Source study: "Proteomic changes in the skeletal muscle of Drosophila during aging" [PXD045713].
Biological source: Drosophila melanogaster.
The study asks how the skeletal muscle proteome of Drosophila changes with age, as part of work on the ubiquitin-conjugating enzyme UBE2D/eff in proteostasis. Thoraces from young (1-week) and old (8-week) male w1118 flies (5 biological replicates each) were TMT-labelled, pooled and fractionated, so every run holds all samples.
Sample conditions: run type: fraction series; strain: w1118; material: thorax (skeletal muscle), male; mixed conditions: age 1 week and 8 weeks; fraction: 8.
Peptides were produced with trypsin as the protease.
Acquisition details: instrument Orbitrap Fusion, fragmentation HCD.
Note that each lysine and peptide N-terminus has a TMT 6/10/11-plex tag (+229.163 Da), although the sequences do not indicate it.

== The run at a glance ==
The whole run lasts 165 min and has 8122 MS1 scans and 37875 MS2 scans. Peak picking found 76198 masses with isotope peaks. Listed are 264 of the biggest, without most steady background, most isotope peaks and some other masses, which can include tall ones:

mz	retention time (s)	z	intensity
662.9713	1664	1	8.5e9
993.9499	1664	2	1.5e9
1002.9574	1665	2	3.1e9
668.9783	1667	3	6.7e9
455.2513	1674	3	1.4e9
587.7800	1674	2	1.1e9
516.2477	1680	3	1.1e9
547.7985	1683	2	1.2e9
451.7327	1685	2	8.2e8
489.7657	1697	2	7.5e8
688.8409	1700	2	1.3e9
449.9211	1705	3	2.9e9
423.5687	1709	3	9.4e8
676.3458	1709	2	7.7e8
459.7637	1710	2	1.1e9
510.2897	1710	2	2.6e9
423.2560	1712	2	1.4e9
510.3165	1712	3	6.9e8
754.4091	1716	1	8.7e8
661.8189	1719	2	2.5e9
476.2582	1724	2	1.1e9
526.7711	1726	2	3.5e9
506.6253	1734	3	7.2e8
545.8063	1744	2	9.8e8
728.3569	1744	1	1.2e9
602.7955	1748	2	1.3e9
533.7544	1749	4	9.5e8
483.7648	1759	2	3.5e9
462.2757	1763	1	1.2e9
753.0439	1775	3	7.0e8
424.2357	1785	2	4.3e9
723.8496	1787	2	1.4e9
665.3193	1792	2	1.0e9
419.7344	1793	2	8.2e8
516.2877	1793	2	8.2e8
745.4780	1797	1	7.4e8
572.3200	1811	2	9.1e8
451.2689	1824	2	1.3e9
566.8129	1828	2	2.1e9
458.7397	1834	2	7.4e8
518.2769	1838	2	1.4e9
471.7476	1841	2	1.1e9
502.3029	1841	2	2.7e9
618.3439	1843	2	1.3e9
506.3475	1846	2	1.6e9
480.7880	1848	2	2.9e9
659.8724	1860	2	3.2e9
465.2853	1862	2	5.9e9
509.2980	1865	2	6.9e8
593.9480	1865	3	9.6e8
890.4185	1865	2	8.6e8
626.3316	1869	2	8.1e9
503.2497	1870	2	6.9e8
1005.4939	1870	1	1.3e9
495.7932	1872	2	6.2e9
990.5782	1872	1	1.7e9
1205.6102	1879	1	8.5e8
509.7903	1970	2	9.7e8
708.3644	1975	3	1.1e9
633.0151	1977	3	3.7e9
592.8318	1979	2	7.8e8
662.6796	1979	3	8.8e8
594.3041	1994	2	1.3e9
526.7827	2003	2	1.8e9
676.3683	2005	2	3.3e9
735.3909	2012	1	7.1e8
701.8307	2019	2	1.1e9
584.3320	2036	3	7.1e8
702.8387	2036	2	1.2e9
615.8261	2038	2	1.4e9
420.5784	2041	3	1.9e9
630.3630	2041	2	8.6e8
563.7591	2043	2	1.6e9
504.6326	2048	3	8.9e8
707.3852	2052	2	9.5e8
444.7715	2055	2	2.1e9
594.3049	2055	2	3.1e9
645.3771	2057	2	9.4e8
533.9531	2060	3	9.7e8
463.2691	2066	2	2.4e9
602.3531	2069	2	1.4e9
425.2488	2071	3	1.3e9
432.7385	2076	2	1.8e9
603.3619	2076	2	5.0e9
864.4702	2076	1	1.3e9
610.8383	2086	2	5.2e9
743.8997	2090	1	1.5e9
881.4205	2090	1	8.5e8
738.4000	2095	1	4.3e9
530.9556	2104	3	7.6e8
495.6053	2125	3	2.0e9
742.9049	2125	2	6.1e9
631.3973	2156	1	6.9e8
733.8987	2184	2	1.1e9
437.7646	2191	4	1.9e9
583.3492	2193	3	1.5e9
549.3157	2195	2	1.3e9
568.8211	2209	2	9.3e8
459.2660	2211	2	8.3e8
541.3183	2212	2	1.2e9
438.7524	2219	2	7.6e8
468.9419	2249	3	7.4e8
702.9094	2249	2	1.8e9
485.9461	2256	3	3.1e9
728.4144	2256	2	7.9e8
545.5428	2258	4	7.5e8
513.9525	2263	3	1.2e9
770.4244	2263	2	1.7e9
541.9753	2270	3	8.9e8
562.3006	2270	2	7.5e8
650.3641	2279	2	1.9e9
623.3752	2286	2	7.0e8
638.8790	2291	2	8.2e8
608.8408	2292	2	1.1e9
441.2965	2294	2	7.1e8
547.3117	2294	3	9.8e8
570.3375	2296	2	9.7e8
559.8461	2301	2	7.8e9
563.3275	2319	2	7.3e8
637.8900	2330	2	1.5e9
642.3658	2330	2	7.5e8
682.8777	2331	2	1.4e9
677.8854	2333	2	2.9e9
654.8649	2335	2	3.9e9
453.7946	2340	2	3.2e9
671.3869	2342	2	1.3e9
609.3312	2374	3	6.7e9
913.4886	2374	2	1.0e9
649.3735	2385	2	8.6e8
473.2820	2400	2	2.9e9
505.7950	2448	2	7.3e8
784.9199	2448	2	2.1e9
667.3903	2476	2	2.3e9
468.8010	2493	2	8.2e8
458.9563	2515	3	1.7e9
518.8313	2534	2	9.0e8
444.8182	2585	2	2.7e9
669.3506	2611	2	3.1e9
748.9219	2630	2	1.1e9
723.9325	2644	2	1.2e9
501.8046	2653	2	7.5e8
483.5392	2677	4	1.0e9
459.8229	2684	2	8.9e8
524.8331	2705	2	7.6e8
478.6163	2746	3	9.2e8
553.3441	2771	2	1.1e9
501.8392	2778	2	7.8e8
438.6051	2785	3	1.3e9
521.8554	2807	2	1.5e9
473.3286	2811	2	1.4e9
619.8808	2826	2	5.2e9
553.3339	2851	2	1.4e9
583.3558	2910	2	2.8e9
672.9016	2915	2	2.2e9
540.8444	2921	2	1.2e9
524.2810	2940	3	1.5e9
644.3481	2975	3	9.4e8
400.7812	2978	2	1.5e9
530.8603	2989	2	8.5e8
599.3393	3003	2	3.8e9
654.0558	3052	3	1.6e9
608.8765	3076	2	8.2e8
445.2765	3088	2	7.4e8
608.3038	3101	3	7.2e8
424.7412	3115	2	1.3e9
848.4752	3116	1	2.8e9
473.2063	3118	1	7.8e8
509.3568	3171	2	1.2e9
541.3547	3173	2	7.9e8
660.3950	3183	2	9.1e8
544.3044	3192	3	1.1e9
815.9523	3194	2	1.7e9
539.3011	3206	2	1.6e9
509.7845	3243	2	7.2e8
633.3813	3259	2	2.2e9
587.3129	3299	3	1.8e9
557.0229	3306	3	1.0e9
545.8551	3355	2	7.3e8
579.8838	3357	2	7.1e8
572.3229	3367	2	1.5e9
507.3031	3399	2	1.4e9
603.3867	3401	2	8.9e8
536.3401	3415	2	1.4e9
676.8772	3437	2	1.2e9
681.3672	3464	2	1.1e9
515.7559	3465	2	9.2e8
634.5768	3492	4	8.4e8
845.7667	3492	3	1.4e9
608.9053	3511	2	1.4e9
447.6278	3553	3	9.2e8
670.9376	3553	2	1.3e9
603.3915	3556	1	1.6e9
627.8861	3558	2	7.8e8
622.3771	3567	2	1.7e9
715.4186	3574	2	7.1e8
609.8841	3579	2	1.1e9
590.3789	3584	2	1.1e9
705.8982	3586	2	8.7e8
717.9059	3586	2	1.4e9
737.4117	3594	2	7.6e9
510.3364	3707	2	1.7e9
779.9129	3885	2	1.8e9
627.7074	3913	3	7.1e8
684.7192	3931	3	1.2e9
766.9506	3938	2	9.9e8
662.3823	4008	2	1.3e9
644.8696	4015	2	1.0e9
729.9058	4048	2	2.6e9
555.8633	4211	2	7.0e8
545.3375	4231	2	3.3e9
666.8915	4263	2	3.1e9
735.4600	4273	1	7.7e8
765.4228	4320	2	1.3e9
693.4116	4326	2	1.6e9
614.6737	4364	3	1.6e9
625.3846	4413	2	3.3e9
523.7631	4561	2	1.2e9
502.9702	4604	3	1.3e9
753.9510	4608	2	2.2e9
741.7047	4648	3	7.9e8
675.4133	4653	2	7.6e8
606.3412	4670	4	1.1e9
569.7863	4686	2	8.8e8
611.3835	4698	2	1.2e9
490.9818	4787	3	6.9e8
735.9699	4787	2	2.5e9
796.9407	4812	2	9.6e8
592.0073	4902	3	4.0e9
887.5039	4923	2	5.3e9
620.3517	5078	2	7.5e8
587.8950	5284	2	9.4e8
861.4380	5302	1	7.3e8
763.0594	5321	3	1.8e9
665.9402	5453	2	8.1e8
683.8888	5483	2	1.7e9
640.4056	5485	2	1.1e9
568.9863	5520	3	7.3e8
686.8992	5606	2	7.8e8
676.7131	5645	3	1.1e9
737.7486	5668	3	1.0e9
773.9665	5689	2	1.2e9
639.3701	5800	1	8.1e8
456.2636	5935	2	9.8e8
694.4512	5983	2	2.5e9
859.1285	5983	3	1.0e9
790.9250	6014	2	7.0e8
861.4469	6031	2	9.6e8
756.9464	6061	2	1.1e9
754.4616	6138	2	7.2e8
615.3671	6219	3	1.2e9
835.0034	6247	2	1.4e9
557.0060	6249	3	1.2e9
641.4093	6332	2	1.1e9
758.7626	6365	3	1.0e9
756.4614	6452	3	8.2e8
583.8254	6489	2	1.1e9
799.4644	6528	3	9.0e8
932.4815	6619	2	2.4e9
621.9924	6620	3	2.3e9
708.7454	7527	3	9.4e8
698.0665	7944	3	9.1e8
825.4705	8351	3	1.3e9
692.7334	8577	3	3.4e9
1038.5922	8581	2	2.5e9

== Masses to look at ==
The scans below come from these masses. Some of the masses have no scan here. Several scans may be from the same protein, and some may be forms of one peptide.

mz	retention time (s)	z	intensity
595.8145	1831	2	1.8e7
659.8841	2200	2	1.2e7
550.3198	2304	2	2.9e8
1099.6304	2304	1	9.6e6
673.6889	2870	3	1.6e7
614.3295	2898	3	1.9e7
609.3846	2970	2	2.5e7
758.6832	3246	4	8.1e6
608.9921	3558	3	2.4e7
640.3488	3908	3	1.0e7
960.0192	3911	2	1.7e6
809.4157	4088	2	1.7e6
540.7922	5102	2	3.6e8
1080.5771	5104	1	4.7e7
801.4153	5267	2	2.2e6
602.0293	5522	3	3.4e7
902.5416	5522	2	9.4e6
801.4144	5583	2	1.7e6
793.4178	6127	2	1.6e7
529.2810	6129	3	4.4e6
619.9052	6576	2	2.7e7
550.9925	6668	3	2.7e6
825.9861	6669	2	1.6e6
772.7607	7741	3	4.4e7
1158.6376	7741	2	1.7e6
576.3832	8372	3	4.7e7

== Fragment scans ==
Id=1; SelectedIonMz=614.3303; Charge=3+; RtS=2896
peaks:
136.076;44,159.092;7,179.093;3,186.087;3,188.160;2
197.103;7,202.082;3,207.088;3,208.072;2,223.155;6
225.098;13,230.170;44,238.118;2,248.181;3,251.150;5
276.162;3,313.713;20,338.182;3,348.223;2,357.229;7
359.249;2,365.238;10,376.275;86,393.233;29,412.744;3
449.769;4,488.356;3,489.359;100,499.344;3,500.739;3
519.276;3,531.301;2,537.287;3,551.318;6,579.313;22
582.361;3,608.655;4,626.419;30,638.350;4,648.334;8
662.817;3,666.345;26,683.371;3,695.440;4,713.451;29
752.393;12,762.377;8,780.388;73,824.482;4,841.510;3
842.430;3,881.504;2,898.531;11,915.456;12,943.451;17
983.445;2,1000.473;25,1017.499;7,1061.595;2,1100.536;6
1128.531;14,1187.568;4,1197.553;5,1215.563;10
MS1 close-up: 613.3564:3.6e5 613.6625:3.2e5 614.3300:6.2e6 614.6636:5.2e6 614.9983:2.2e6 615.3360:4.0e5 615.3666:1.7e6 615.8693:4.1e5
What it could be:
1) YWSNYGQSHLK 0.99
From: Tripeptidyl-peptidase 2 (TppII, Q9V6K1)
Peak assignments:
m/z 136.076: Imm-Y
m/z 159.092: Imm-W
m/z 186.087: internal GQ
m/z 197.103: internal SH-CO
m/z 202.082: internal SN
m/z 207.088: internal SH-H2O
m/z 223.155: internal HL-CO
m/z 225.098: internal SH
m/z 230.170: intact tag
m/z 251.150: internal HL
m/z 313.713: y3 2+
m/z 338.182: internal SHL
m/z 348.223: y4-H2O 2+
m/z 357.229: y4 2+
m/z 359.249: y1-NH3
m/z 365.238: a1
m/z 376.275: y1
m/z 393.233: b1
m/z 412.744: y5-NH3 2+
m/z 449.769: y6 2+
m/z 489.359: y2
m/z 531.301: y7 2+
m/z 551.318: a2
m/z 579.313: b2
m/z 608.655: precursor-NH3 3+
m/z 626.419: y3
m/z 638.350: a3
m/z 648.334: b3-H2O
m/z 666.345: b3
m/z 695.440: y4-H2O
m/z 713.451: y4
m/z 752.393: a4
m/z 762.377: b4-H2O
m/z 780.388: b4
m/z 824.482: y5-NH3
m/z 841.510: y5
m/z 881.504: y6-NH3
m/z 898.531: y6
m/z 915.456: a5
m/z 943.451: b5
m/z 983.445: b6-NH3
m/z 1000.473: b6
m/z 1061.595: y7
m/z 1100.536: a7
m/z 1128.531: b7
m/z 1187.568: a8
m/z 1197.553: b8-H2O
m/z 1215.563: b8

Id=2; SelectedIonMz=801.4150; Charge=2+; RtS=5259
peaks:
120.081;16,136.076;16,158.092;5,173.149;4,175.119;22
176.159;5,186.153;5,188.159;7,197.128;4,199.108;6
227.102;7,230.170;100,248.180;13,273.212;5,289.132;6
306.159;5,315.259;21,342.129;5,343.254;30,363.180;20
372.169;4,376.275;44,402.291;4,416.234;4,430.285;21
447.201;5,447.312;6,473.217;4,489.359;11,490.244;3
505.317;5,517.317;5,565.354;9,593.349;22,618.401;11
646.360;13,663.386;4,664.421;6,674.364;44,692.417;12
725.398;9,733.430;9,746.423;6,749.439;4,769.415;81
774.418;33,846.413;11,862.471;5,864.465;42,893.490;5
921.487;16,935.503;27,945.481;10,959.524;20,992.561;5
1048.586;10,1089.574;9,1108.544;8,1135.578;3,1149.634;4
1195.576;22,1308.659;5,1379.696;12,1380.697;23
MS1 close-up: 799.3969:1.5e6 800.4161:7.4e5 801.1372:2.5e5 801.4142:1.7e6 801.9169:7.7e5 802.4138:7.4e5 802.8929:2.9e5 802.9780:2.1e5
What it could be:
1) LSYVGDAITM(+15.99)MR 0.98
From: Uroporphyrinogen decarboxylase (Urod, Q8MRV9)
Peak assignments:
m/z 136.076: Imm-Y
m/z 158.092: y1-NH3
m/z 175.119: y1
m/z 230.170: intact tag
m/z 289.132: y2-NH3
m/z 306.159: y2
m/z 315.259: a1
m/z 343.254: b1
m/z 402.291: a2
m/z 430.285: b2
m/z 490.244: y4-CH4SO
m/z 565.354: a3
m/z 593.349: b3
m/z 664.421: a4
m/z 674.364: y6-CH4SO
m/z 692.417: b4
m/z 749.439: b5
m/z 769.415: precursor-CH4SO 2+
m/z 846.413: y8-CH4SO
m/z 864.465: b6
m/z 935.503: b7
m/z 945.481: y9-CH4SO
m/z 1048.586: b8
m/z 1108.544: y10-CH4SO
m/z 1149.634: b9
m/z 1195.576: y11-CH4SO

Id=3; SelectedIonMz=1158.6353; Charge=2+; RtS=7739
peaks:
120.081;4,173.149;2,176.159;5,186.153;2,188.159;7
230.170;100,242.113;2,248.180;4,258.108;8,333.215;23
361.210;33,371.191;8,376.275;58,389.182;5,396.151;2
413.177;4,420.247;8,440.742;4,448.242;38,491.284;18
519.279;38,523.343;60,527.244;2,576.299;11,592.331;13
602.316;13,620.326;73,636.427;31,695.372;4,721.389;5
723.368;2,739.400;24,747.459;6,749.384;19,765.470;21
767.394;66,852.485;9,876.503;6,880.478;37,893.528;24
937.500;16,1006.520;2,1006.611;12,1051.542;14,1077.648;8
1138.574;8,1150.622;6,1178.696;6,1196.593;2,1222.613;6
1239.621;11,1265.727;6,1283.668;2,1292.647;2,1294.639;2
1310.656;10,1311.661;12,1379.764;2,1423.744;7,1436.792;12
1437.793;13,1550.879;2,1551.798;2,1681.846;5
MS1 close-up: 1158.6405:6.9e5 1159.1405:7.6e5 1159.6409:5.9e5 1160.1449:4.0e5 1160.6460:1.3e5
What it could be:
1) MSATFIGNSTAIQELFK 0.50
2) MSATFIGNSTAIQEIFK 0.50
The sequence fits with Ile and with Leu.
From: Tubulin beta-1 chain (betaTub56D, Q24560) (or a close relative)
Peak assignments, assuming the first:
m/z 120.081: Imm-F
m/z 230.170: intact tag
m/z 258.108: internal QE
m/z 333.215: a1
m/z 361.210: b1
m/z 371.191: internal IQE
m/z 376.275: y1
m/z 420.247: a2
m/z 448.242: b2
m/z 491.284: a3
m/z 519.279: b3
m/z 523.343: y2
m/z 592.331: a4
m/z 602.316: b4-H2O
m/z 620.326: b4
m/z 636.427: y3
m/z 739.400: a5
m/z 747.459: y4-H2O
m/z 749.384: b5-H2O
m/z 765.470: y4
m/z 767.394: b5
m/z 852.485: a6
m/z 876.503: y5-NH3
m/z 880.478: b6
m/z 893.528: y5
m/z 937.500: b7
m/z 1006.611: y6
m/z 1051.542: b8
m/z 1077.648: y7
m/z 1138.574: b9
m/z 1178.696: y8
m/z 1239.621: b10
m/z 1265.727: y9
m/z 1292.647: b11-H2O
m/z 1310.656: b11
m/z 1311.661: b11 M+1
m/z 1379.764: y10
m/z 1423.744: b12
m/z 1436.792: y11
m/z 1437.793: y11 M+1
m/z 1551.798: b13

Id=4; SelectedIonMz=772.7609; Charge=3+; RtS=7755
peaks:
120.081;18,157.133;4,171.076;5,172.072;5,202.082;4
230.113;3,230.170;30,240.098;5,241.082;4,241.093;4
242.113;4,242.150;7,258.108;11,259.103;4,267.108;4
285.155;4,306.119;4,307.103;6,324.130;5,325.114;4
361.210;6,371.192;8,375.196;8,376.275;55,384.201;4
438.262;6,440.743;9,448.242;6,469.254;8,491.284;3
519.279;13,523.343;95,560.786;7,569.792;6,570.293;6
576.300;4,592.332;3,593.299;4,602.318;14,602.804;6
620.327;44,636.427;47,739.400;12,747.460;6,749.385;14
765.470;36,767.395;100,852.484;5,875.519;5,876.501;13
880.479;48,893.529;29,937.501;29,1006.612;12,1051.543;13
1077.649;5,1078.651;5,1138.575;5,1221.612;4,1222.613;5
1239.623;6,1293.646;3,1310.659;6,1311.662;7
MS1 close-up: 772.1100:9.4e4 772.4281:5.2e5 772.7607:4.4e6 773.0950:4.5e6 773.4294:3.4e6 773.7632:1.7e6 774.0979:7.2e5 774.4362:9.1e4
What it could be:
1) MSATFIGNSTAIQELFK 0.50
2) MSATFIGNSTAIQEIFK 0.50
The sequence fits with Ile and with Leu.
From: Tubulin beta-1 chain (betaTub56D, Q24560) (or a close relative)
Peak assignments, assuming the first:
m/z 120.081: Imm-F
m/z 172.072: internal GN
m/z 202.082: internal NS
m/z 230.113: internal QE-CO
m/z 230.170: intact tag
m/z 240.098: internal QE-H2O
m/z 241.093: internal GNS-H2O
m/z 242.150: internal IQ
m/z 258.108: internal QE
m/z 259.103: internal GNS
m/z 285.155: internal IGN
m/z 361.210: b1
m/z 371.192: internal IQE
m/z 376.275: y1
m/z 438.262: y5-H2O 2+
m/z 448.242: b2
m/z 491.284: a3
m/z 519.279: b3
m/z 523.343: y2
m/z 592.332: a4
m/z 602.318: b4-H2O
m/z 620.327: b4
m/z 636.427: y3
m/z 739.400: a5
m/z 747.460: y4-H2O
m/z 749.385: b5-H2O
m/z 765.470: y4
m/z 767.395: b5
m/z 852.484: a6
m/z 875.519: y5-H2O
m/z 876.501: y5-NH3
m/z 880.479: b6
m/z 893.529: y5
m/z 937.501: b7
m/z 1006.612: y6
m/z 1051.543: b8
m/z 1077.649: y7
m/z 1078.651: y7 M+1
m/z 1138.575: b9
m/z 1221.612: b10-H2O
m/z 1222.613: b10-H2O M+1
m/z 1239.623: b10
m/z 1310.659: b11
m/z 1311.662: b11 M+1

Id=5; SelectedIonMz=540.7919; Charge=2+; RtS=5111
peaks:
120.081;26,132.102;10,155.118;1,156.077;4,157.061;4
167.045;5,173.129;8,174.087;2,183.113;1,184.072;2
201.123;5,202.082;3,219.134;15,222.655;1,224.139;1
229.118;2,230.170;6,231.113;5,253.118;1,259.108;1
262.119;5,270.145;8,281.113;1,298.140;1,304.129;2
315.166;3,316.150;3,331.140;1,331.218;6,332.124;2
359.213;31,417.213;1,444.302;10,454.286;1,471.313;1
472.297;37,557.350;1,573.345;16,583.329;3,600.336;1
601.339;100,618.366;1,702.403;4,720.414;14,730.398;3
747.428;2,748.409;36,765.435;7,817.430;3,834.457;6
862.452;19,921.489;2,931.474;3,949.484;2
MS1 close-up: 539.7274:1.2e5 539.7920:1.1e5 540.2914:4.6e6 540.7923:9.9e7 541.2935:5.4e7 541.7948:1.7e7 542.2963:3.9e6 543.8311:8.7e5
What it could be:
1) EIEFNSL 0.99
From: Transporter (CG1732, Q6NND1)
Peak assignments:
m/z 120.081: Imm-F
m/z 132.102: y1
m/z 174.087: internal NS-CO
m/z 184.072: internal NS-H2O
m/z 201.123: y2-H2O
m/z 202.082: internal NS
m/z 219.134: y2
m/z 230.170: intact tag
m/z 262.119: internal FN
m/z 315.166: y3-H2O
m/z 316.150: y3-NH3
m/z 331.218: a1
m/z 359.213: b1
m/z 444.302: a2
m/z 454.286: b2-H2O
m/z 472.297: b2
m/z 573.345: a3
m/z 583.329: b3-H2O
m/z 601.339: b3
m/z 720.414: a4
m/z 730.398: b4-H2O
m/z 748.409: b4
m/z 834.457: a5
m/z 862.452: b5
m/z 921.489: a6
m/z 931.474: b6-H2O
m/z 949.484: b6

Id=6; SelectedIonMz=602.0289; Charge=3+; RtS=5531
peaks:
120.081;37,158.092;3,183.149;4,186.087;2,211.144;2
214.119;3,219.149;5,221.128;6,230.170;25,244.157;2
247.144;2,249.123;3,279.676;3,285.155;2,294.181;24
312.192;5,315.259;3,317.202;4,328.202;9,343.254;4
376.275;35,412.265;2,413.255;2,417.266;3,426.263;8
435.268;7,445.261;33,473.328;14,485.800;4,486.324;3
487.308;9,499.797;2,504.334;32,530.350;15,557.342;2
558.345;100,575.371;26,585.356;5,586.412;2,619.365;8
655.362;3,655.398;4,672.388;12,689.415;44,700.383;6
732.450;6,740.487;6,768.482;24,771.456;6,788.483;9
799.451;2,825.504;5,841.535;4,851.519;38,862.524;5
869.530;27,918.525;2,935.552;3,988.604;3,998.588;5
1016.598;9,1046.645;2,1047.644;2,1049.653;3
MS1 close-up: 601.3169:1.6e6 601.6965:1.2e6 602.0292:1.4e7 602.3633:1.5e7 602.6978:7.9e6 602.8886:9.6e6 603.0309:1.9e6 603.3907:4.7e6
What it could be:
1) SQLPLTFVNAQK 0.99
From: Tripeptidyl-peptidase 2 (TppII, Q9V6K1)
Peak assignments:
m/z 120.081: Imm-F
m/z 158.092: internal NA-CO
m/z 183.149: internal LP-CO
m/z 186.087: internal NA
m/z 211.144: internal LP
m/z 214.119: internal VN
m/z 219.149: internal FV-CO
m/z 221.128: internal TF-CO
m/z 230.170: intact tag
m/z 244.157: y2-NH3 2+
m/z 247.144: internal FV
m/z 249.123: internal TF
m/z 279.676: y3-NH3 2+
m/z 285.155: internal VNA
m/z 294.181: internal PLT-H2O
m/z 312.192: internal PLT
m/z 317.202: b1
m/z 376.275: y1
m/z 417.266: a2
m/z 445.261: b2
m/z 486.324: y2-H2O
m/z 487.308: y2-NH3
m/z 504.334: y2
m/z 530.350: a3
m/z 558.345: b3
m/z 575.371: y3
m/z 655.398: b4
m/z 672.388: y4-NH3
m/z 689.415: y4
m/z 740.487: a5
m/z 768.482: b5
m/z 771.456: y5-NH3
m/z 788.483: y5
m/z 841.535: a6
m/z 851.519: b6-H2O
m/z 869.530: b6
m/z 918.525: y6-NH3
m/z 935.552: y6
m/z 988.604: a7
m/z 998.588: b7-H2O
m/z 1016.598: b7

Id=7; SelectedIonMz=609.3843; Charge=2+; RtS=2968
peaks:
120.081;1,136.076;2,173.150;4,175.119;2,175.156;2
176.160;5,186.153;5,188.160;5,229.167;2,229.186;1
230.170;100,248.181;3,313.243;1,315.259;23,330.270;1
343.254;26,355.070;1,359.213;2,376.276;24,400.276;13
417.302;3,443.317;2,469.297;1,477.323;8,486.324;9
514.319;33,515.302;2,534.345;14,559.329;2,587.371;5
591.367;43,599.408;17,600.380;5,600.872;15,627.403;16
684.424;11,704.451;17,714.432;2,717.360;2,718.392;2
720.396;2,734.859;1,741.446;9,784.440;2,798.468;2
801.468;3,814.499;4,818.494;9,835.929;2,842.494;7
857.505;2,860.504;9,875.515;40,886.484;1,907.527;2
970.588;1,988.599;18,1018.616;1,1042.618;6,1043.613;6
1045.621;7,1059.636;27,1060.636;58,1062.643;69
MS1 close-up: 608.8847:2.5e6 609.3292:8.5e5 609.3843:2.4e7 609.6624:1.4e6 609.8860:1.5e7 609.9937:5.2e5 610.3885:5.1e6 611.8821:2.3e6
What it could be:
1) LGNLGGTK 0.99
From: 1-Acylglycerol-3-phosphate O-acyltransferase 4, isoform A (Agpat4, Q9VV49)
Peak assignments:
m/z 230.170: intact tag
m/z 315.259: a1
m/z 343.254: b1
m/z 376.276: y1
m/z 400.276: b2
m/z 477.323: y2
m/z 486.324: a3
m/z 514.319: b3
m/z 534.345: y3
m/z 591.367: y4
m/z 599.408: a4
m/z 600.380: precursor-H2O 2+
m/z 600.872: precursor-NH3 2+
m/z 627.403: b4
m/z 684.424: b5
m/z 704.451: y5
m/z 741.446: b6
m/z 801.468: y6-NH3
m/z 814.499: a7
m/z 818.494: y6
m/z 842.494: b7
m/z 857.505: y7-H2O
m/z 875.515: y7

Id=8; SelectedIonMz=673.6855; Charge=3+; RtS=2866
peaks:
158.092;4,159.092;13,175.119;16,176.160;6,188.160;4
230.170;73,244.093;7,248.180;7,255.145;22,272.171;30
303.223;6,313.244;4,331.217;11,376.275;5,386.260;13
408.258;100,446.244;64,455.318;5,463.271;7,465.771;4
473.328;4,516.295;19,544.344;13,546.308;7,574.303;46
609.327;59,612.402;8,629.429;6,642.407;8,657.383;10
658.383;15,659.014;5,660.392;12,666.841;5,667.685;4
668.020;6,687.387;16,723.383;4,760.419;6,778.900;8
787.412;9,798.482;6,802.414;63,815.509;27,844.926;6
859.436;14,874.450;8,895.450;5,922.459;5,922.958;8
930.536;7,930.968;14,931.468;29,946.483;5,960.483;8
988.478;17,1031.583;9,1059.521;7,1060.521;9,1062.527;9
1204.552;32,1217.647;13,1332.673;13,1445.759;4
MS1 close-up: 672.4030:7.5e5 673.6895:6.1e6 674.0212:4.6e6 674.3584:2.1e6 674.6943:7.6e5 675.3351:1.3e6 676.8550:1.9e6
What it could be:
1) TDQLDGETDWKPR 0.90
From: Phospholipid-transporting ATPase (CG6263, Q9VK06)
Peak assignments:
m/z 158.092: y1-NH3
m/z 159.092: Imm-W
m/z 175.119: y1
m/z 230.170: intact tag
m/z 244.093: internal DQ
m/z 255.145: y2-NH3
m/z 272.171: y2
m/z 303.223: a1
m/z 331.217: b1
m/z 408.258: y4 2+
m/z 446.244: b2
m/z 455.318: internal KP
m/z 465.771: y5 2+
m/z 516.295: y6 2+
m/z 544.344: internal WK
m/z 546.308: a3
m/z 574.303: b3
m/z 609.327: y8 2+
m/z 612.402: y3-NH3
m/z 629.429: y3
m/z 666.841: y9 2+
m/z 667.685: precursor-H2O 3+
m/z 668.020: precursor-NH3 3+
m/z 687.387: b4
m/z 723.383: y10 2+
m/z 760.419: internal TDWK
m/z 778.900: y11-NH3 2+
m/z 787.412: y11 2+
m/z 798.482: y4-NH3
m/z 802.414: b5
m/z 815.509: y4
m/z 844.926: y12 2+
m/z 859.436: b6
m/z 874.450: b11 2+
m/z 930.536: y5
m/z 960.483: a7
m/z 988.478: b7
m/z 1031.583: y6
m/z 1204.552: b9
m/z 1217.647: y8
m/z 1332.673: y9
m/z 1445.759: y10

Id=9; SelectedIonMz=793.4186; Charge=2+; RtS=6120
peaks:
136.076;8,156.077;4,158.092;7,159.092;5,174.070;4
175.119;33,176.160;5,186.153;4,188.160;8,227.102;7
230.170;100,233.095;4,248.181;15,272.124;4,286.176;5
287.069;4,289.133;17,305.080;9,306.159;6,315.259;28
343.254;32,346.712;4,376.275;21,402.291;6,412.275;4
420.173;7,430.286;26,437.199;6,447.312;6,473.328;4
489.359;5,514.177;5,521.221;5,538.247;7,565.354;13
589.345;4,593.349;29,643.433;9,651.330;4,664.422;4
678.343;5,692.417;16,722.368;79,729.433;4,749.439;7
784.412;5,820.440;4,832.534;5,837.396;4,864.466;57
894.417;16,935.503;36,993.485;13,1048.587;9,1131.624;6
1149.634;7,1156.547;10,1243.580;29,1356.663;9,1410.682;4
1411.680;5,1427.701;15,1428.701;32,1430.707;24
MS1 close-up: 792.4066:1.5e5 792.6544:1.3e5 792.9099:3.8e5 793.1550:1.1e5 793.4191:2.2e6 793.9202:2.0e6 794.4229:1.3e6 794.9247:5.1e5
Relative to scan 2, this peptide measures about 15.99 Da lighter. Shared peaks include that scan's b4, b5, b6, b7, b8, b9, y1 and y2.
What it could be:
1) LSYVGDAITMMR 0.99
From: Uroporphyrinogen decarboxylase (Urod, Q8MRV9)
Peak assignments:
m/z 136.076: Imm-Y
m/z 158.092: y1-NH3
m/z 175.119: y1
m/z 230.170: intact tag
m/z 233.095: internal TM
m/z 272.124: internal VGD
m/z 286.176: internal AIT
m/z 289.133: y2-NH3
m/z 306.159: y2
m/z 315.259: a1
m/z 343.254: b1
m/z 402.291: a2
m/z 412.275: b2-H2O
m/z 420.173: y3-NH3
m/z 430.286: b2
m/z 437.199: y3
m/z 521.221: y4-NH3
m/z 538.247: y4
m/z 565.354: a3
m/z 593.349: b3
m/z 651.330: y5
m/z 664.422: a4
m/z 692.417: b4
m/z 722.368: y6
m/z 749.439: b5
m/z 784.412: precursor-H2O 2+
m/z 837.396: y7
m/z 864.466: b6
m/z 894.417: y8
m/z 935.503: b7
m/z 993.485: y9
m/z 1048.587: b8
m/z 1131.624: b9-H2O
m/z 1149.634: b9
m/z 1156.547: y10
m/z 1243.580: y11

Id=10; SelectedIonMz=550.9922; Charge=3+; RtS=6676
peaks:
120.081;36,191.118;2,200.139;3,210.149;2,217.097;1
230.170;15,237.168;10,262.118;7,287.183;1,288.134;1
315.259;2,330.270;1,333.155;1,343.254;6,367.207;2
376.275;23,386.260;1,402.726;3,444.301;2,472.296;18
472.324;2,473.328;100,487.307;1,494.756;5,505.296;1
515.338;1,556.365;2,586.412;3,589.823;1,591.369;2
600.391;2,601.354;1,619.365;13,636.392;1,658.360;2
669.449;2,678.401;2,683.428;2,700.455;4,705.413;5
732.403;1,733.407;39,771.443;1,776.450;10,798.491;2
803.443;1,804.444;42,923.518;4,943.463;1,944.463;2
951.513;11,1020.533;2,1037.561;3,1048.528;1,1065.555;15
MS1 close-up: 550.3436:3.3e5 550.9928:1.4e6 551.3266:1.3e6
What it could be:
1) LEFNAFNIPK 0.99
From: Uncharacterized protein, isoform E (CG31149, A0A0B4K760)
Peak assignments:
m/z 120.081: Imm-F
m/z 230.170: intact tag
m/z 237.168: y2 2+
m/z 262.118: internal FN
m/z 315.259: a1
m/z 333.155: internal FNA
m/z 343.254: b1
m/z 376.275: y1
m/z 444.301: a2
m/z 472.296: b2
m/z 473.328: y2
m/z 586.412: y3
m/z 591.369: a3
m/z 601.354: b3-H2O
m/z 619.365: b3
m/z 683.428: y4-NH3
m/z 700.455: y4
m/z 705.413: a4
m/z 733.407: b4
m/z 776.450: a5
m/z 804.444: b5
m/z 923.518: a6
m/z 951.513: b6
m/z 1037.561: a7
m/z 1048.528: b7-NH3
m/z 1065.555: b7

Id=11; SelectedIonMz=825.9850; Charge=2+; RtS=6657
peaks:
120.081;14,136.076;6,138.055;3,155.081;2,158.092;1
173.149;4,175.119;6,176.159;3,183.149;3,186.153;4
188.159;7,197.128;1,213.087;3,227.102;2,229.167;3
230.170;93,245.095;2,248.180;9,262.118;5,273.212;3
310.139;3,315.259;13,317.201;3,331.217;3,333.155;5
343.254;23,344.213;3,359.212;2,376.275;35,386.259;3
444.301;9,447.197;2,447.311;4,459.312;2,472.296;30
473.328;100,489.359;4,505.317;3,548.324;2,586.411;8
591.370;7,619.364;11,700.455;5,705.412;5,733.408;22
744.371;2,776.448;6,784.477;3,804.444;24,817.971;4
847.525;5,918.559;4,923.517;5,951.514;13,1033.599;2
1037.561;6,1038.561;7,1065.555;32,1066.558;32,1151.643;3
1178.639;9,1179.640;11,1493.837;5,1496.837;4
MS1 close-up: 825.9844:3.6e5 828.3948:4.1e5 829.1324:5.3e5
Same neutral mass as scan 10, at another charge and at about the same time. Recurring here: scan 10's b4, b5, b6, b7, y1, y2, y3 and y4.
What it could be:
1) LEFNAFNIPK 0.99
From: Uncharacterized protein, isoform E (CG31149, A0A0B4K760)
Peak assignments:
m/z 120.081: Imm-F
m/z 230.170: intact tag
m/z 262.118: internal FN
m/z 315.259: a1
m/z 333.155: internal FNA
m/z 343.254: b1
m/z 376.275: y1
m/z 444.301: a2
m/z 447.197: internal NAFN
m/z 472.296: b2
m/z 473.328: y2
m/z 586.411: y3
m/z 591.370: a3
m/z 619.364: b3
m/z 700.455: y4
m/z 705.412: a4
m/z 733.408: b4
m/z 776.448: a5
m/z 804.444: b5
m/z 847.525: y5
m/z 918.559: y6
m/z 923.517: a6
m/z 951.514: b6
m/z 1037.561: a7
m/z 1038.561: a7 M+1
m/z 1065.555: b7
m/z 1066.558: b7 M+1
m/z 1178.639: b8
m/z 1179.640: b8 M+1

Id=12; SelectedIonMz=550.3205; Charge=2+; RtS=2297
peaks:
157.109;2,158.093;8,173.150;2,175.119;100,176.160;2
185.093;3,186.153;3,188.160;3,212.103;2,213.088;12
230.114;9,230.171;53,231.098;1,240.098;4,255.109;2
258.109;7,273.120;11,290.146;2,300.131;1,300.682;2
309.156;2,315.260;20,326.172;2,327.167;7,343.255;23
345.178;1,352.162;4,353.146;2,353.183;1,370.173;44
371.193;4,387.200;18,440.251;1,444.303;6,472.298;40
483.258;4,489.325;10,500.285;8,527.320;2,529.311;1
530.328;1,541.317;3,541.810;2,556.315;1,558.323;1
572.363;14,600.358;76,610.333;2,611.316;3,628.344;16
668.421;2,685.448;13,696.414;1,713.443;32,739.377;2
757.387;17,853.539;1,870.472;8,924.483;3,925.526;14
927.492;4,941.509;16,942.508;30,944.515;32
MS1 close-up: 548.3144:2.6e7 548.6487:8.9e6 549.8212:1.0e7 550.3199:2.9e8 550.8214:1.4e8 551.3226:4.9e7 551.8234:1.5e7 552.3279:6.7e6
What it could be:
1) IEQLPDR 0.99
From: Transporter (CG1732, Q6NND1)
Peak assignments:
m/z 157.109: y1-H2O
m/z 158.093: y1-NH3
m/z 175.119: y1
m/z 185.093: internal PD-CO
m/z 213.088: internal PD
m/z 230.114: internal EQ-CO
m/z 230.171: intact tag
m/z 240.098: internal EQ-H2O
m/z 258.109: internal EQ
m/z 273.120: y2-NH3
m/z 290.146: y2
m/z 315.260: a1
m/z 326.172: internal LPD
m/z 343.255: b1
m/z 353.183: internal EQL-H2O
m/z 370.173: y3-NH3
m/z 371.193: internal EQL
m/z 387.200: y3
m/z 444.303: a2
m/z 472.298: b2
m/z 483.258: y4-NH3
m/z 500.285: y4
m/z 541.317: precursor-H2O 2+
m/z 541.810: precursor-NH3 2+
m/z 572.363: a3
m/z 600.358: b3
m/z 610.333: y5-H2O
m/z 611.316: y5-NH3
m/z 628.344: y5
m/z 685.448: a4
m/z 696.414: b4-NH3
m/z 713.443: b4
m/z 739.377: y6-H2O
m/z 757.387: y6
m/z 925.526: b6

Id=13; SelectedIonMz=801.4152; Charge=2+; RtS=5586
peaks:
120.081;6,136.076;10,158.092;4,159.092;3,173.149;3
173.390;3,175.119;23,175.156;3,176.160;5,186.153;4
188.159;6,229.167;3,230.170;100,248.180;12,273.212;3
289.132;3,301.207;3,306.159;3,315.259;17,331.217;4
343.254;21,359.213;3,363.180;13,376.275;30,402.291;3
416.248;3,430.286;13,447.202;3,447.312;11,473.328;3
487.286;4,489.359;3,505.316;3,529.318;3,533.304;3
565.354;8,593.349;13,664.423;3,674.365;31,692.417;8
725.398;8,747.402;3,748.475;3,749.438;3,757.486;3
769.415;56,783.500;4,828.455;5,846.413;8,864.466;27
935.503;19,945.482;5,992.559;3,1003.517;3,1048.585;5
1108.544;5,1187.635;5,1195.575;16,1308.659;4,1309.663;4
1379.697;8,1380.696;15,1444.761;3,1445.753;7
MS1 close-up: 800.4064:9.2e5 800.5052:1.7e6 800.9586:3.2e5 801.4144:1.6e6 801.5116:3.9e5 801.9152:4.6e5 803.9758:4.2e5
Same precursor as scan 2, but 5 min later. Shared peaks include scan 2's b3, b4, b5, b6, b7, b8, y1 and y2.
What it could be:
1) LSYVGDAITM(+15.99)MR 0.99
From: Uroporphyrinogen decarboxylase (Urod, Q8MRV9)
Peak assignments:
m/z 136.076: Imm-Y
m/z 158.092: y1-NH3
m/z 175.119: y1
m/z 230.170: intact tag
m/z 289.132: y2-NH3
m/z 306.159: y2
m/z 315.259: a1
m/z 343.254: b1
m/z 402.291: a2
m/z 430.286: b2
m/z 565.354: a3
m/z 593.349: b3
m/z 664.423: a4
m/z 674.365: y6-CH4SO
m/z 692.417: b4
m/z 749.438: b5
m/z 769.415: precursor-CH4SO 2+
m/z 846.413: y8-CH4SO
m/z 864.466: b6
m/z 935.503: b7
m/z 945.482: y9-CH4SO
m/z 1048.585: b8
m/z 1108.544: y10-CH4SO
m/z 1195.575: y11-CH4SO

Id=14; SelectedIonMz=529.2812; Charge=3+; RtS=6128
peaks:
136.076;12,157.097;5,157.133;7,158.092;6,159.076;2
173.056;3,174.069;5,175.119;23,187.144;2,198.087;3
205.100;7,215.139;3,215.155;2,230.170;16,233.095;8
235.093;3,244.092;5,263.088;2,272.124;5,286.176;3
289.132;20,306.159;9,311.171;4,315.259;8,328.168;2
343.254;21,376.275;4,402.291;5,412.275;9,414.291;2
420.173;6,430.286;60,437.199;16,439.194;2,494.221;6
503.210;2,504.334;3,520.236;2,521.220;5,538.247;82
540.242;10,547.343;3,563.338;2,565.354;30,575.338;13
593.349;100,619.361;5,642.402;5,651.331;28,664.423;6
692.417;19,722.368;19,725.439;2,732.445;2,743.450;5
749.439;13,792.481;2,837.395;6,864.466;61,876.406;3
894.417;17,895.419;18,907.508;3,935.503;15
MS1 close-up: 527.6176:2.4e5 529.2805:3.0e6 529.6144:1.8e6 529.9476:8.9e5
The same neutral mass as scan 9, in a different charge state and at about the same time. Recurring here: that scan's y1, y2, y3, y4, y5, y6, y7 and y8.
What it could be:
1) LSYVGDAITMMR 0.99
From: Uroporphyrinogen decarboxylase (Urod, Q8MRV9)
Peak assignments:
m/z 136.076: Imm-Y
m/z 157.097: internal VG
m/z 158.092: y1-NH3
m/z 173.056: internal GD
m/z 175.119: y1
m/z 187.144: internal IT-CO
m/z 205.100: internal TM-CO
m/z 215.139: internal IT
m/z 230.170: intact tag
m/z 233.095: internal TM
m/z 235.093: internal MM-CO
m/z 244.092: internal GDA
m/z 263.088: internal MM
m/z 272.124: internal VGD
m/z 286.176: internal AIT
m/z 289.132: y2-NH3
m/z 306.159: y2
m/z 315.259: a1
m/z 343.254: b1
m/z 402.291: a2
m/z 412.275: b2-H2O
m/z 420.173: y3-NH3
m/z 430.286: b2
m/z 437.199: y3
m/z 520.236: y4-H2O
m/z 521.220: y4-NH3
m/z 538.247: y4
m/z 565.354: a3
m/z 575.338: b3-H2O
m/z 593.349: b3
m/z 651.331: y5
m/z 664.423: a4
m/z 692.417: b4
m/z 722.368: y6
m/z 749.439: b5
m/z 837.395: y7
m/z 864.466: b6
m/z 876.406: y8-H2O
m/z 894.417: y8
m/z 895.419: y8 M+1
m/z 907.508: a7
m/z 935.503: b7

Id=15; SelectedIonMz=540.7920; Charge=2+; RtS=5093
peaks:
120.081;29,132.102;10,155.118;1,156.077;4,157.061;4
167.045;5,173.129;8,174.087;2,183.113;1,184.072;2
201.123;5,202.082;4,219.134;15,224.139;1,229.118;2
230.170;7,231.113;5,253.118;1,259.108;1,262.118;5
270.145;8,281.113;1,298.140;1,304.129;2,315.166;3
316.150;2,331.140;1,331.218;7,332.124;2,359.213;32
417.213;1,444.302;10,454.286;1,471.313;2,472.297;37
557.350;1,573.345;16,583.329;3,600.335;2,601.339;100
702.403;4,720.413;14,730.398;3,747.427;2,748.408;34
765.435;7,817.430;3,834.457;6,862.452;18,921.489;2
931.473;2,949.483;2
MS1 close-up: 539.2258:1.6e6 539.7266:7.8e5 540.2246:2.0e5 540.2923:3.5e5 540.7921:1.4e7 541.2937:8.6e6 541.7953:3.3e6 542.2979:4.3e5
Same precursor as scan 5 and at about the same time. The peaks in common include that scan's b1, b2, b3, b4, b5, b6, y1 and y2.
What it could be:
1) EIEFNSL 0.99
From: Transporter (CG1732, Q6NND1)
Peak assignments:
m/z 120.081: Imm-F
m/z 132.102: y1
m/z 174.087: internal NS-CO
m/z 184.072: internal NS-H2O
m/z 201.123: y2-H2O
m/z 202.082: internal NS
m/z 219.134: y2
m/z 230.170: intact tag
m/z 262.118: internal FN
m/z 315.166: y3-H2O
m/z 316.150: y3-NH3
m/z 331.218: a1
m/z 359.213: b1
m/z 444.302: a2
m/z 454.286: b2-H2O
m/z 472.297: b2
m/z 573.345: a3
m/z 583.329: b3-H2O
m/z 601.339: b3
m/z 720.413: a4
m/z 730.398: b4-H2O
m/z 748.408: b4
m/z 834.457: a5
m/z 862.452: b5
m/z 921.489: a6
m/z 931.473: b6-H2O
m/z 949.483: b6

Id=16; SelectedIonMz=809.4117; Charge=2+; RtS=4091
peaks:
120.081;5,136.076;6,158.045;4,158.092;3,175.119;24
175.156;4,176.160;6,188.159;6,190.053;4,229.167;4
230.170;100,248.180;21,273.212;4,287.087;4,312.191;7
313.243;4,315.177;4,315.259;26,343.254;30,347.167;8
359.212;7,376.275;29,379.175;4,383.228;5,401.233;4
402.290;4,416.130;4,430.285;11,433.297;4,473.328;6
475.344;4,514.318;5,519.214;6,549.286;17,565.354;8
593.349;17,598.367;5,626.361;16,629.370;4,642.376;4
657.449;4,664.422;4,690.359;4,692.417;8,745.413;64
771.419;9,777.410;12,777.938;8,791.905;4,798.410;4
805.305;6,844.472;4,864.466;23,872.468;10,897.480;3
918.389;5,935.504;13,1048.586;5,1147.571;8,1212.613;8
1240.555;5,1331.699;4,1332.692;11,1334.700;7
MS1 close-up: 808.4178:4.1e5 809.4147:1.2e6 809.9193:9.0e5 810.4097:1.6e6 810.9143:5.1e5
Against scan 13, this peptide measures about 15.99 Da heavier. Recurring here: scan 13's b1, b2, b3, b4, b6, b7, b8 and y1.
What it could be:
1) LSYVGDAITM(+15.99)M(+15.99)R 0.99
From: Uroporphyrinogen decarboxylase (Urod, Q8MRV9)
Peak assignments:
m/z 136.076: Imm-Y
m/z 158.092: y1-NH3
m/z 175.119: y1
m/z 230.170: intact tag
m/z 315.259: a1
m/z 343.254: b1
m/z 402.290: a2
m/z 430.285: b2
m/z 565.354: a3
m/z 593.349: b3
m/z 664.422: a4
m/z 690.359: y6-CH4SO
m/z 692.417: b4
m/z 777.410: precursor-CH4SO 2+
m/z 864.466: b6
m/z 935.504: b7
m/z 1048.586: b8

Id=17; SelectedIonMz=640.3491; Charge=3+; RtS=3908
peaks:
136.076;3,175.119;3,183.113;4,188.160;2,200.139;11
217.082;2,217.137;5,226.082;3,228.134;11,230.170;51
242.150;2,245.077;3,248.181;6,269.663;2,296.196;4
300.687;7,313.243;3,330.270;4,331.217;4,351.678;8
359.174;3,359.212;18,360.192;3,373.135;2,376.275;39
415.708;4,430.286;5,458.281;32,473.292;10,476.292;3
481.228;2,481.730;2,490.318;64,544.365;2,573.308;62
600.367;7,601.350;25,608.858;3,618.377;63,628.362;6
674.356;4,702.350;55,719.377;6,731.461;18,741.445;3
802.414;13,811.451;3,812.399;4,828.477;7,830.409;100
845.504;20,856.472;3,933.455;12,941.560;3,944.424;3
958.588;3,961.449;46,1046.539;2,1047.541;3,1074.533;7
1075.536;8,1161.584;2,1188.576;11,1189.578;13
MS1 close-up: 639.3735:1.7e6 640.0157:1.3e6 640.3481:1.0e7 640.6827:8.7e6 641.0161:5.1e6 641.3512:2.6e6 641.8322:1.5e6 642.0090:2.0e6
What it could be:
1) EVDEQMLNIQNK 0.99
From: Tubulin beta-1 chain (betaTub56D, Q24560) (or a close relative)
Peak assignments:
m/z 200.139: internal LN-CO
m/z 217.082: internal DE-CO
m/z 228.134: internal LN
m/z 230.170: intact tag
m/z 242.150: internal IQ
m/z 245.077: internal DE
m/z 331.217: a1
m/z 359.174: internal MLN
m/z 359.212: b1
m/z 373.135: internal DEQ
m/z 376.275: y1
m/z 430.286: a2
m/z 458.281: b2
m/z 473.292: y2-NH3
m/z 490.318: y2
m/z 573.308: b3
m/z 600.367: y3-H2O
m/z 601.350: y3-NH3
m/z 618.377: y3
m/z 674.356: a4
m/z 702.350: b4
m/z 731.461: y4
m/z 802.414: a5
m/z 812.399: b5-H2O
m/z 828.477: y5-NH3
m/z 830.409: b5
m/z 845.504: y5
m/z 933.455: a6
m/z 941.560: y6-NH3
m/z 944.424: b6-NH3
m/z 958.588: y6
m/z 961.449: b6
m/z 1046.539: a7
m/z 1047.541: a7 M+1
m/z 1074.533: b7
m/z 1075.536: b7 M+1
m/z 1188.576: b8
m/z 1189.578: b8 M+1

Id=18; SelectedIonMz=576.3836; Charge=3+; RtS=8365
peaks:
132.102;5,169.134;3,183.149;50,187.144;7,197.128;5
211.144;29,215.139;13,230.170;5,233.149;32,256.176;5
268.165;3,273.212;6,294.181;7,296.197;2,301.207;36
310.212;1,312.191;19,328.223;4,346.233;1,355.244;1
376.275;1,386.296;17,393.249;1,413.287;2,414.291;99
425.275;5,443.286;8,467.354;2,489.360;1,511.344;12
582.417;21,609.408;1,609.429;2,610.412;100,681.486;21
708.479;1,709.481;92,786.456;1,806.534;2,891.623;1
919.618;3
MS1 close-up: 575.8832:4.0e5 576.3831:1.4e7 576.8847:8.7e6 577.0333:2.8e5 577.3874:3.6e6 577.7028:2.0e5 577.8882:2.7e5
What it could be:
1) AIPVVPITLFAK 0.90
From: Uroporphyrinogen decarboxylase (Urod, Q8MRV9)
Peak assignments:
m/z 169.134: internal PV-CO
m/z 183.149: internal IP-CO
m/z 187.144: internal IT-CO
m/z 197.128: internal PV
m/z 211.144: internal IP
m/z 215.139: internal IT
m/z 230.170: intact tag
m/z 273.212: a1
m/z 294.181: internal PIT-H2O
m/z 296.197: internal PVV
m/z 301.207: b1
m/z 310.212: internal IPV
m/z 312.191: internal PIT
m/z 328.223: internal ITL
m/z 376.275: y1
m/z 386.296: a2
m/z 393.249: internal PVVP
m/z 414.291: b2
m/z 425.275: internal PITL
m/z 511.344: b3
m/z 582.417: a4
m/z 610.412: b4
m/z 681.486: a5
m/z 709.481: b5
m/z 806.534: b6
m/z 891.623: a7
m/z 919.618: b7

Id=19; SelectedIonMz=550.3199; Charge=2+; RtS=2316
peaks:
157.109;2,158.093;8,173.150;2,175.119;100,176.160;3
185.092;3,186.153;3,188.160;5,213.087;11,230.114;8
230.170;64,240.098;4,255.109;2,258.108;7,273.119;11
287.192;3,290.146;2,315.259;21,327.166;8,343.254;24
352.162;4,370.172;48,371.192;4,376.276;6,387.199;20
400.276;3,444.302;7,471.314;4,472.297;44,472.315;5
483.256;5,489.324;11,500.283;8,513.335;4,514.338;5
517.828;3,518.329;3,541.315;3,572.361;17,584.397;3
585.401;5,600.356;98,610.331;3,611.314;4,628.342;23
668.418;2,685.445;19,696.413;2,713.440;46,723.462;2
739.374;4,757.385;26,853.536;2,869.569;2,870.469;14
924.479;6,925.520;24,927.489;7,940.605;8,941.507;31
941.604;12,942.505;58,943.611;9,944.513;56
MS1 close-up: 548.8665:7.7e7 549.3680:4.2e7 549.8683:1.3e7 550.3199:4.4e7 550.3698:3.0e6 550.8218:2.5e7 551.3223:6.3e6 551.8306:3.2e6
The same precursor as scan 12 and at about the same time. The peaks in common include scan 12's b4, b6, y1, y2, y3, y4, y5 and y6.
What it could be:
1) IEQLPDR 0.99
From: Transporter (CG1732, Q6NND1)
Peak assignments:
m/z 157.109: y1-H2O
m/z 158.093: y1-NH3
m/z 175.119: y1
m/z 185.092: internal PD-CO
m/z 213.087: internal PD
m/z 230.114: internal EQ-CO
m/z 230.170: intact tag
m/z 240.098: internal EQ-H2O
m/z 258.108: internal EQ
m/z 273.119: y2-NH3
m/z 290.146: y2
m/z 315.259: a1
m/z 343.254: b1
m/z 370.172: y3-NH3
m/z 371.192: internal EQL
m/z 387.199: y3
m/z 444.302: a2
m/z 472.297: b2
m/z 483.256: y4-NH3
m/z 500.283: y4
m/z 541.315: precursor-H2O 2+
m/z 572.361: a3
m/z 600.356: b3
m/z 610.331: y5-H2O
m/z 611.314: y5-NH3
m/z 628.342: y5
m/z 685.445: a4
m/z 696.413: b4-NH3
m/z 713.440: b4
m/z 739.374: y6-H2O
m/z 757.385: y6
m/z 925.520: b6

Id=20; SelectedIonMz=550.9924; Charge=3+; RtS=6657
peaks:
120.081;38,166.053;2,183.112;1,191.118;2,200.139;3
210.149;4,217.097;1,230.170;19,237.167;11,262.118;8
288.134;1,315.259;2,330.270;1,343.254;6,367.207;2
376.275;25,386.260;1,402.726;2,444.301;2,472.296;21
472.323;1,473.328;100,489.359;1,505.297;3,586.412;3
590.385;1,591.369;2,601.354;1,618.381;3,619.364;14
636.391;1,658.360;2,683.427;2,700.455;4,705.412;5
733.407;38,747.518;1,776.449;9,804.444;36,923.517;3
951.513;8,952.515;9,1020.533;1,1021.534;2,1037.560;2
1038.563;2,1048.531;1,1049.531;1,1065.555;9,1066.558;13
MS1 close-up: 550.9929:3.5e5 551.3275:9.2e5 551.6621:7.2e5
The same neutral mass as scan 11, in a different charge state and at about the same time. Shared peaks include scan 11's b4, b5, b6, b7, y1, y2, y3 and y4.
What it could be:
1) LEFNAFNIPK 0.99
From: Uncharacterized protein, isoform E (CG31149, A0A0B4K760)
Peak assignments:
m/z 120.081: Imm-F
m/z 230.170: intact tag
m/z 237.167: y2 2+
m/z 262.118: internal FN
m/z 315.259: a1
m/z 343.254: b1
m/z 376.275: y1
m/z 444.301: a2
m/z 472.296: b2
m/z 473.328: y2
m/z 586.412: y3
m/z 591.369: a3
m/z 601.354: b3-H2O
m/z 619.364: b3
m/z 683.427: y4-NH3
m/z 700.455: y4
m/z 705.412: a4
m/z 733.407: b4
m/z 776.449: a5
m/z 804.444: b5
m/z 923.517: a6
m/z 951.513: b6
m/z 952.515: b6 M+1
m/z 1037.560: a7
m/z 1038.563: a7 M+1
m/z 1048.531: b7-NH3
m/z 1049.531: b7-NH3 M+1
m/z 1065.555: b7

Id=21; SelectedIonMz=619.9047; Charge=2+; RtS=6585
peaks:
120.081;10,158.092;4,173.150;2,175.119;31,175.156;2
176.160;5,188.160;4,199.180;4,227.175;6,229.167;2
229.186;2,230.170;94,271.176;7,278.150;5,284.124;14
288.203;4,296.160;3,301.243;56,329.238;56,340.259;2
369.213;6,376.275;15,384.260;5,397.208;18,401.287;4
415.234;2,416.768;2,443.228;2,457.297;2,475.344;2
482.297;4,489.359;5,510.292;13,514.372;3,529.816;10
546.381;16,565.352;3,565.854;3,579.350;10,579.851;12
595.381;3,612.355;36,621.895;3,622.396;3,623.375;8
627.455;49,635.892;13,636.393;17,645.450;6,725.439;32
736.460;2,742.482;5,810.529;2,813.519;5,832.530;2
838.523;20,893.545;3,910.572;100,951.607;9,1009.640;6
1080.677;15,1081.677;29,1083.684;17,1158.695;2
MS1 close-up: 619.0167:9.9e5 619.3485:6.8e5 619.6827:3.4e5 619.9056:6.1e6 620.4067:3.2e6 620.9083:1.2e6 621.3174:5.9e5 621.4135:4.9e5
What it could be:
1) VPADLILLR 0.85
2) VPADILLLR 0.15
The sequence fits with Ile and with Leu.
From: Phospholipid-transporting ATPase (CG6263, Q9VK06)
Peak assignments, assuming the first:
m/z 158.092: y1-NH3
m/z 175.119: y1
m/z 199.180: internal LI-CO
m/z 227.175: internal LI
m/z 230.170: intact tag
m/z 271.176: y2-NH3
m/z 284.124: internal PAD
m/z 288.203: y2
m/z 301.243: a1
m/z 329.238: b1
m/z 340.259: internal LIL
m/z 384.260: y3-NH3
m/z 397.208: internal PADL
m/z 401.287: y3
m/z 510.292: internal PADLI
m/z 514.372: y4
m/z 612.355: b4
m/z 623.375: internal PADLIL
m/z 627.455: y5
m/z 725.439: b5
m/z 742.482: y6
m/z 810.529: a6
m/z 813.519: y7
m/z 838.523: b6
m/z 893.545: y8-NH3
m/z 910.572: y8
m/z 951.607: b7

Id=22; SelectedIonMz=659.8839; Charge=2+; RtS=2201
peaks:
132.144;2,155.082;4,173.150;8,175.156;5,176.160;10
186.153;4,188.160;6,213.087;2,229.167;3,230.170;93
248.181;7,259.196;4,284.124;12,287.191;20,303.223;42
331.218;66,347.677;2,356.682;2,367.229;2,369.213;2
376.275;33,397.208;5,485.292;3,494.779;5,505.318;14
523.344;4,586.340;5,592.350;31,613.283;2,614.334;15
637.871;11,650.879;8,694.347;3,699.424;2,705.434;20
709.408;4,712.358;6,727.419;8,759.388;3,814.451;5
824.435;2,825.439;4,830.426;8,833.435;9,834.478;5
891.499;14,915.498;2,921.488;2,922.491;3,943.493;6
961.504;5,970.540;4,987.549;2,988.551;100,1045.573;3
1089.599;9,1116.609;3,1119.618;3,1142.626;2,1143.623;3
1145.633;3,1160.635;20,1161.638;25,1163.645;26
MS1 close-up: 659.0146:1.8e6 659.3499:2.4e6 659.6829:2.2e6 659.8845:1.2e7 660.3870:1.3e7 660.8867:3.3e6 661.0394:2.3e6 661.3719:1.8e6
What it could be:
1) TPGELSEK 0.99
From: Transporter (CG1732, Q6NND1)
Peak assignments:
m/z 155.082: internal PG
m/z 230.170: intact tag
m/z 284.124: internal PGE
m/z 303.223: a1
m/z 331.218: b1
m/z 376.275: y1
m/z 397.208: internal PGEL
m/z 485.292: b3
m/z 494.779: y7 2+
m/z 505.318: y2
m/z 586.340: a4
m/z 592.350: y3
m/z 613.283: internal PGELSE
m/z 614.334: b4
m/z 650.879: precursor-H2O 2+
m/z 699.424: a5
m/z 705.434: y4
m/z 709.408: b5-H2O
m/z 727.419: b5
m/z 814.451: b6
m/z 834.478: y5
m/z 891.499: y6
m/z 915.498: a7
m/z 943.493: b7
m/z 970.540: y7-H2O
m/z 988.551: y7

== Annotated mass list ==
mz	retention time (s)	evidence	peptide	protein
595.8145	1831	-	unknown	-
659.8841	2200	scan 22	TPGELSEK	Transporter (Q6NND1)
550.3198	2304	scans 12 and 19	IEQLPDR	Transporter (Q6NND1)
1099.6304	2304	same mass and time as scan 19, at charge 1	IEQLPDR	Transporter (Q6NND1)
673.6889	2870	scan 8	TDQLDGETDWKPR	Phospholipid-transporting ATPase (Q9VK06)
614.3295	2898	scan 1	YWSNYGQSHLK	TppII
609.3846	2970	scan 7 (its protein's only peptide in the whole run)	LGNLGGTK	Agpat4 (rests on one peptide)
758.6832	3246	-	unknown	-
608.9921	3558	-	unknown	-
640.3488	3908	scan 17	EVDEQMLNIQNK	betaTub56D (or a close relative)
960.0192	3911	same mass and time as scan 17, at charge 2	EVDEQMLNIQNK	betaTub56D (or a close relative)
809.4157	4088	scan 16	LSYVGDAITM(+15.99)M(+15.99)R	Urod
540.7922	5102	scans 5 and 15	EIEFNSL	Transporter (Q6NND1)
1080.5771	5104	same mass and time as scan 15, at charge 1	EIEFNSL	Transporter (Q6NND1)
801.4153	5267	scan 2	LSYVGDAITM(+15.99)MR	Urod
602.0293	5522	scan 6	SQLPLTFVNAQK	TppII
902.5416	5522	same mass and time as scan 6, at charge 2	SQLPLTFVNAQK	TppII
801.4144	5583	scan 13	LSYVGDAITM(+15.99)MR	Urod
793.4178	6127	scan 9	LSYVGDAITMMR	Urod
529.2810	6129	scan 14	LSYVGDAITMMR	Urod
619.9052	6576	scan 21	VPADLILLR	Phospholipid-transporting ATPase (Q9VK06)
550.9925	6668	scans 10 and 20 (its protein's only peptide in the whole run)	LEFNAFNIPK	Uncharacterized protein, isoform E (A0A0B4K760) (rests on one peptide)
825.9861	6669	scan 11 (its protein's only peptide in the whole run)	LEFNAFNIPK	Uncharacterized protein, isoform E (A0A0B4K760) (rests on one peptide)
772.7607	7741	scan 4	MSATFIGNSTAIQELFK (I or L uncertain)	betaTub56D (or a close relative)
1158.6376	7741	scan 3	MSATFIGNSTAIQELFK (I or L uncertain)	betaTub56D (or a close relative)
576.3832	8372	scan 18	AIPVVPITLFAK	Urod

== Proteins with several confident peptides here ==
- Scans 1 and 6: 2 peptides of Tripeptidyl-peptidase 2 (TppII, Q9V6K1). These scans cover residues 851-861 and 1245-1256 of its 1441 residues.
- Scans 2, 9, 13, 14, 16 and 18: 2 peptides of Uroporphyrinogen decarboxylase (Urod, Q8MRV9). These scans cover residues 126-137 and 247-258 of its 356 residues.
- Scans 3, 4 and 17: 2 peptides of Tubulin beta-1 chain (betaTub56D, Q24560). These scans cover residues 325-336 and 363-379 of its 447 residues. Each could also come from a close relative.
- Scans 5, 12, 15, 19 and 22: 3 peptides of Transporter (CG1732, Q6NND1). These scans cover residues 52-58, 597-604 and 630-636 of its 636 residues.
- Scans 8 and 21: 2 peptides of Phospholipid-transporting ATPase (CG6263, Q9VK06). These scans cover residues 347-355 and 367-379 of its 1256 residues.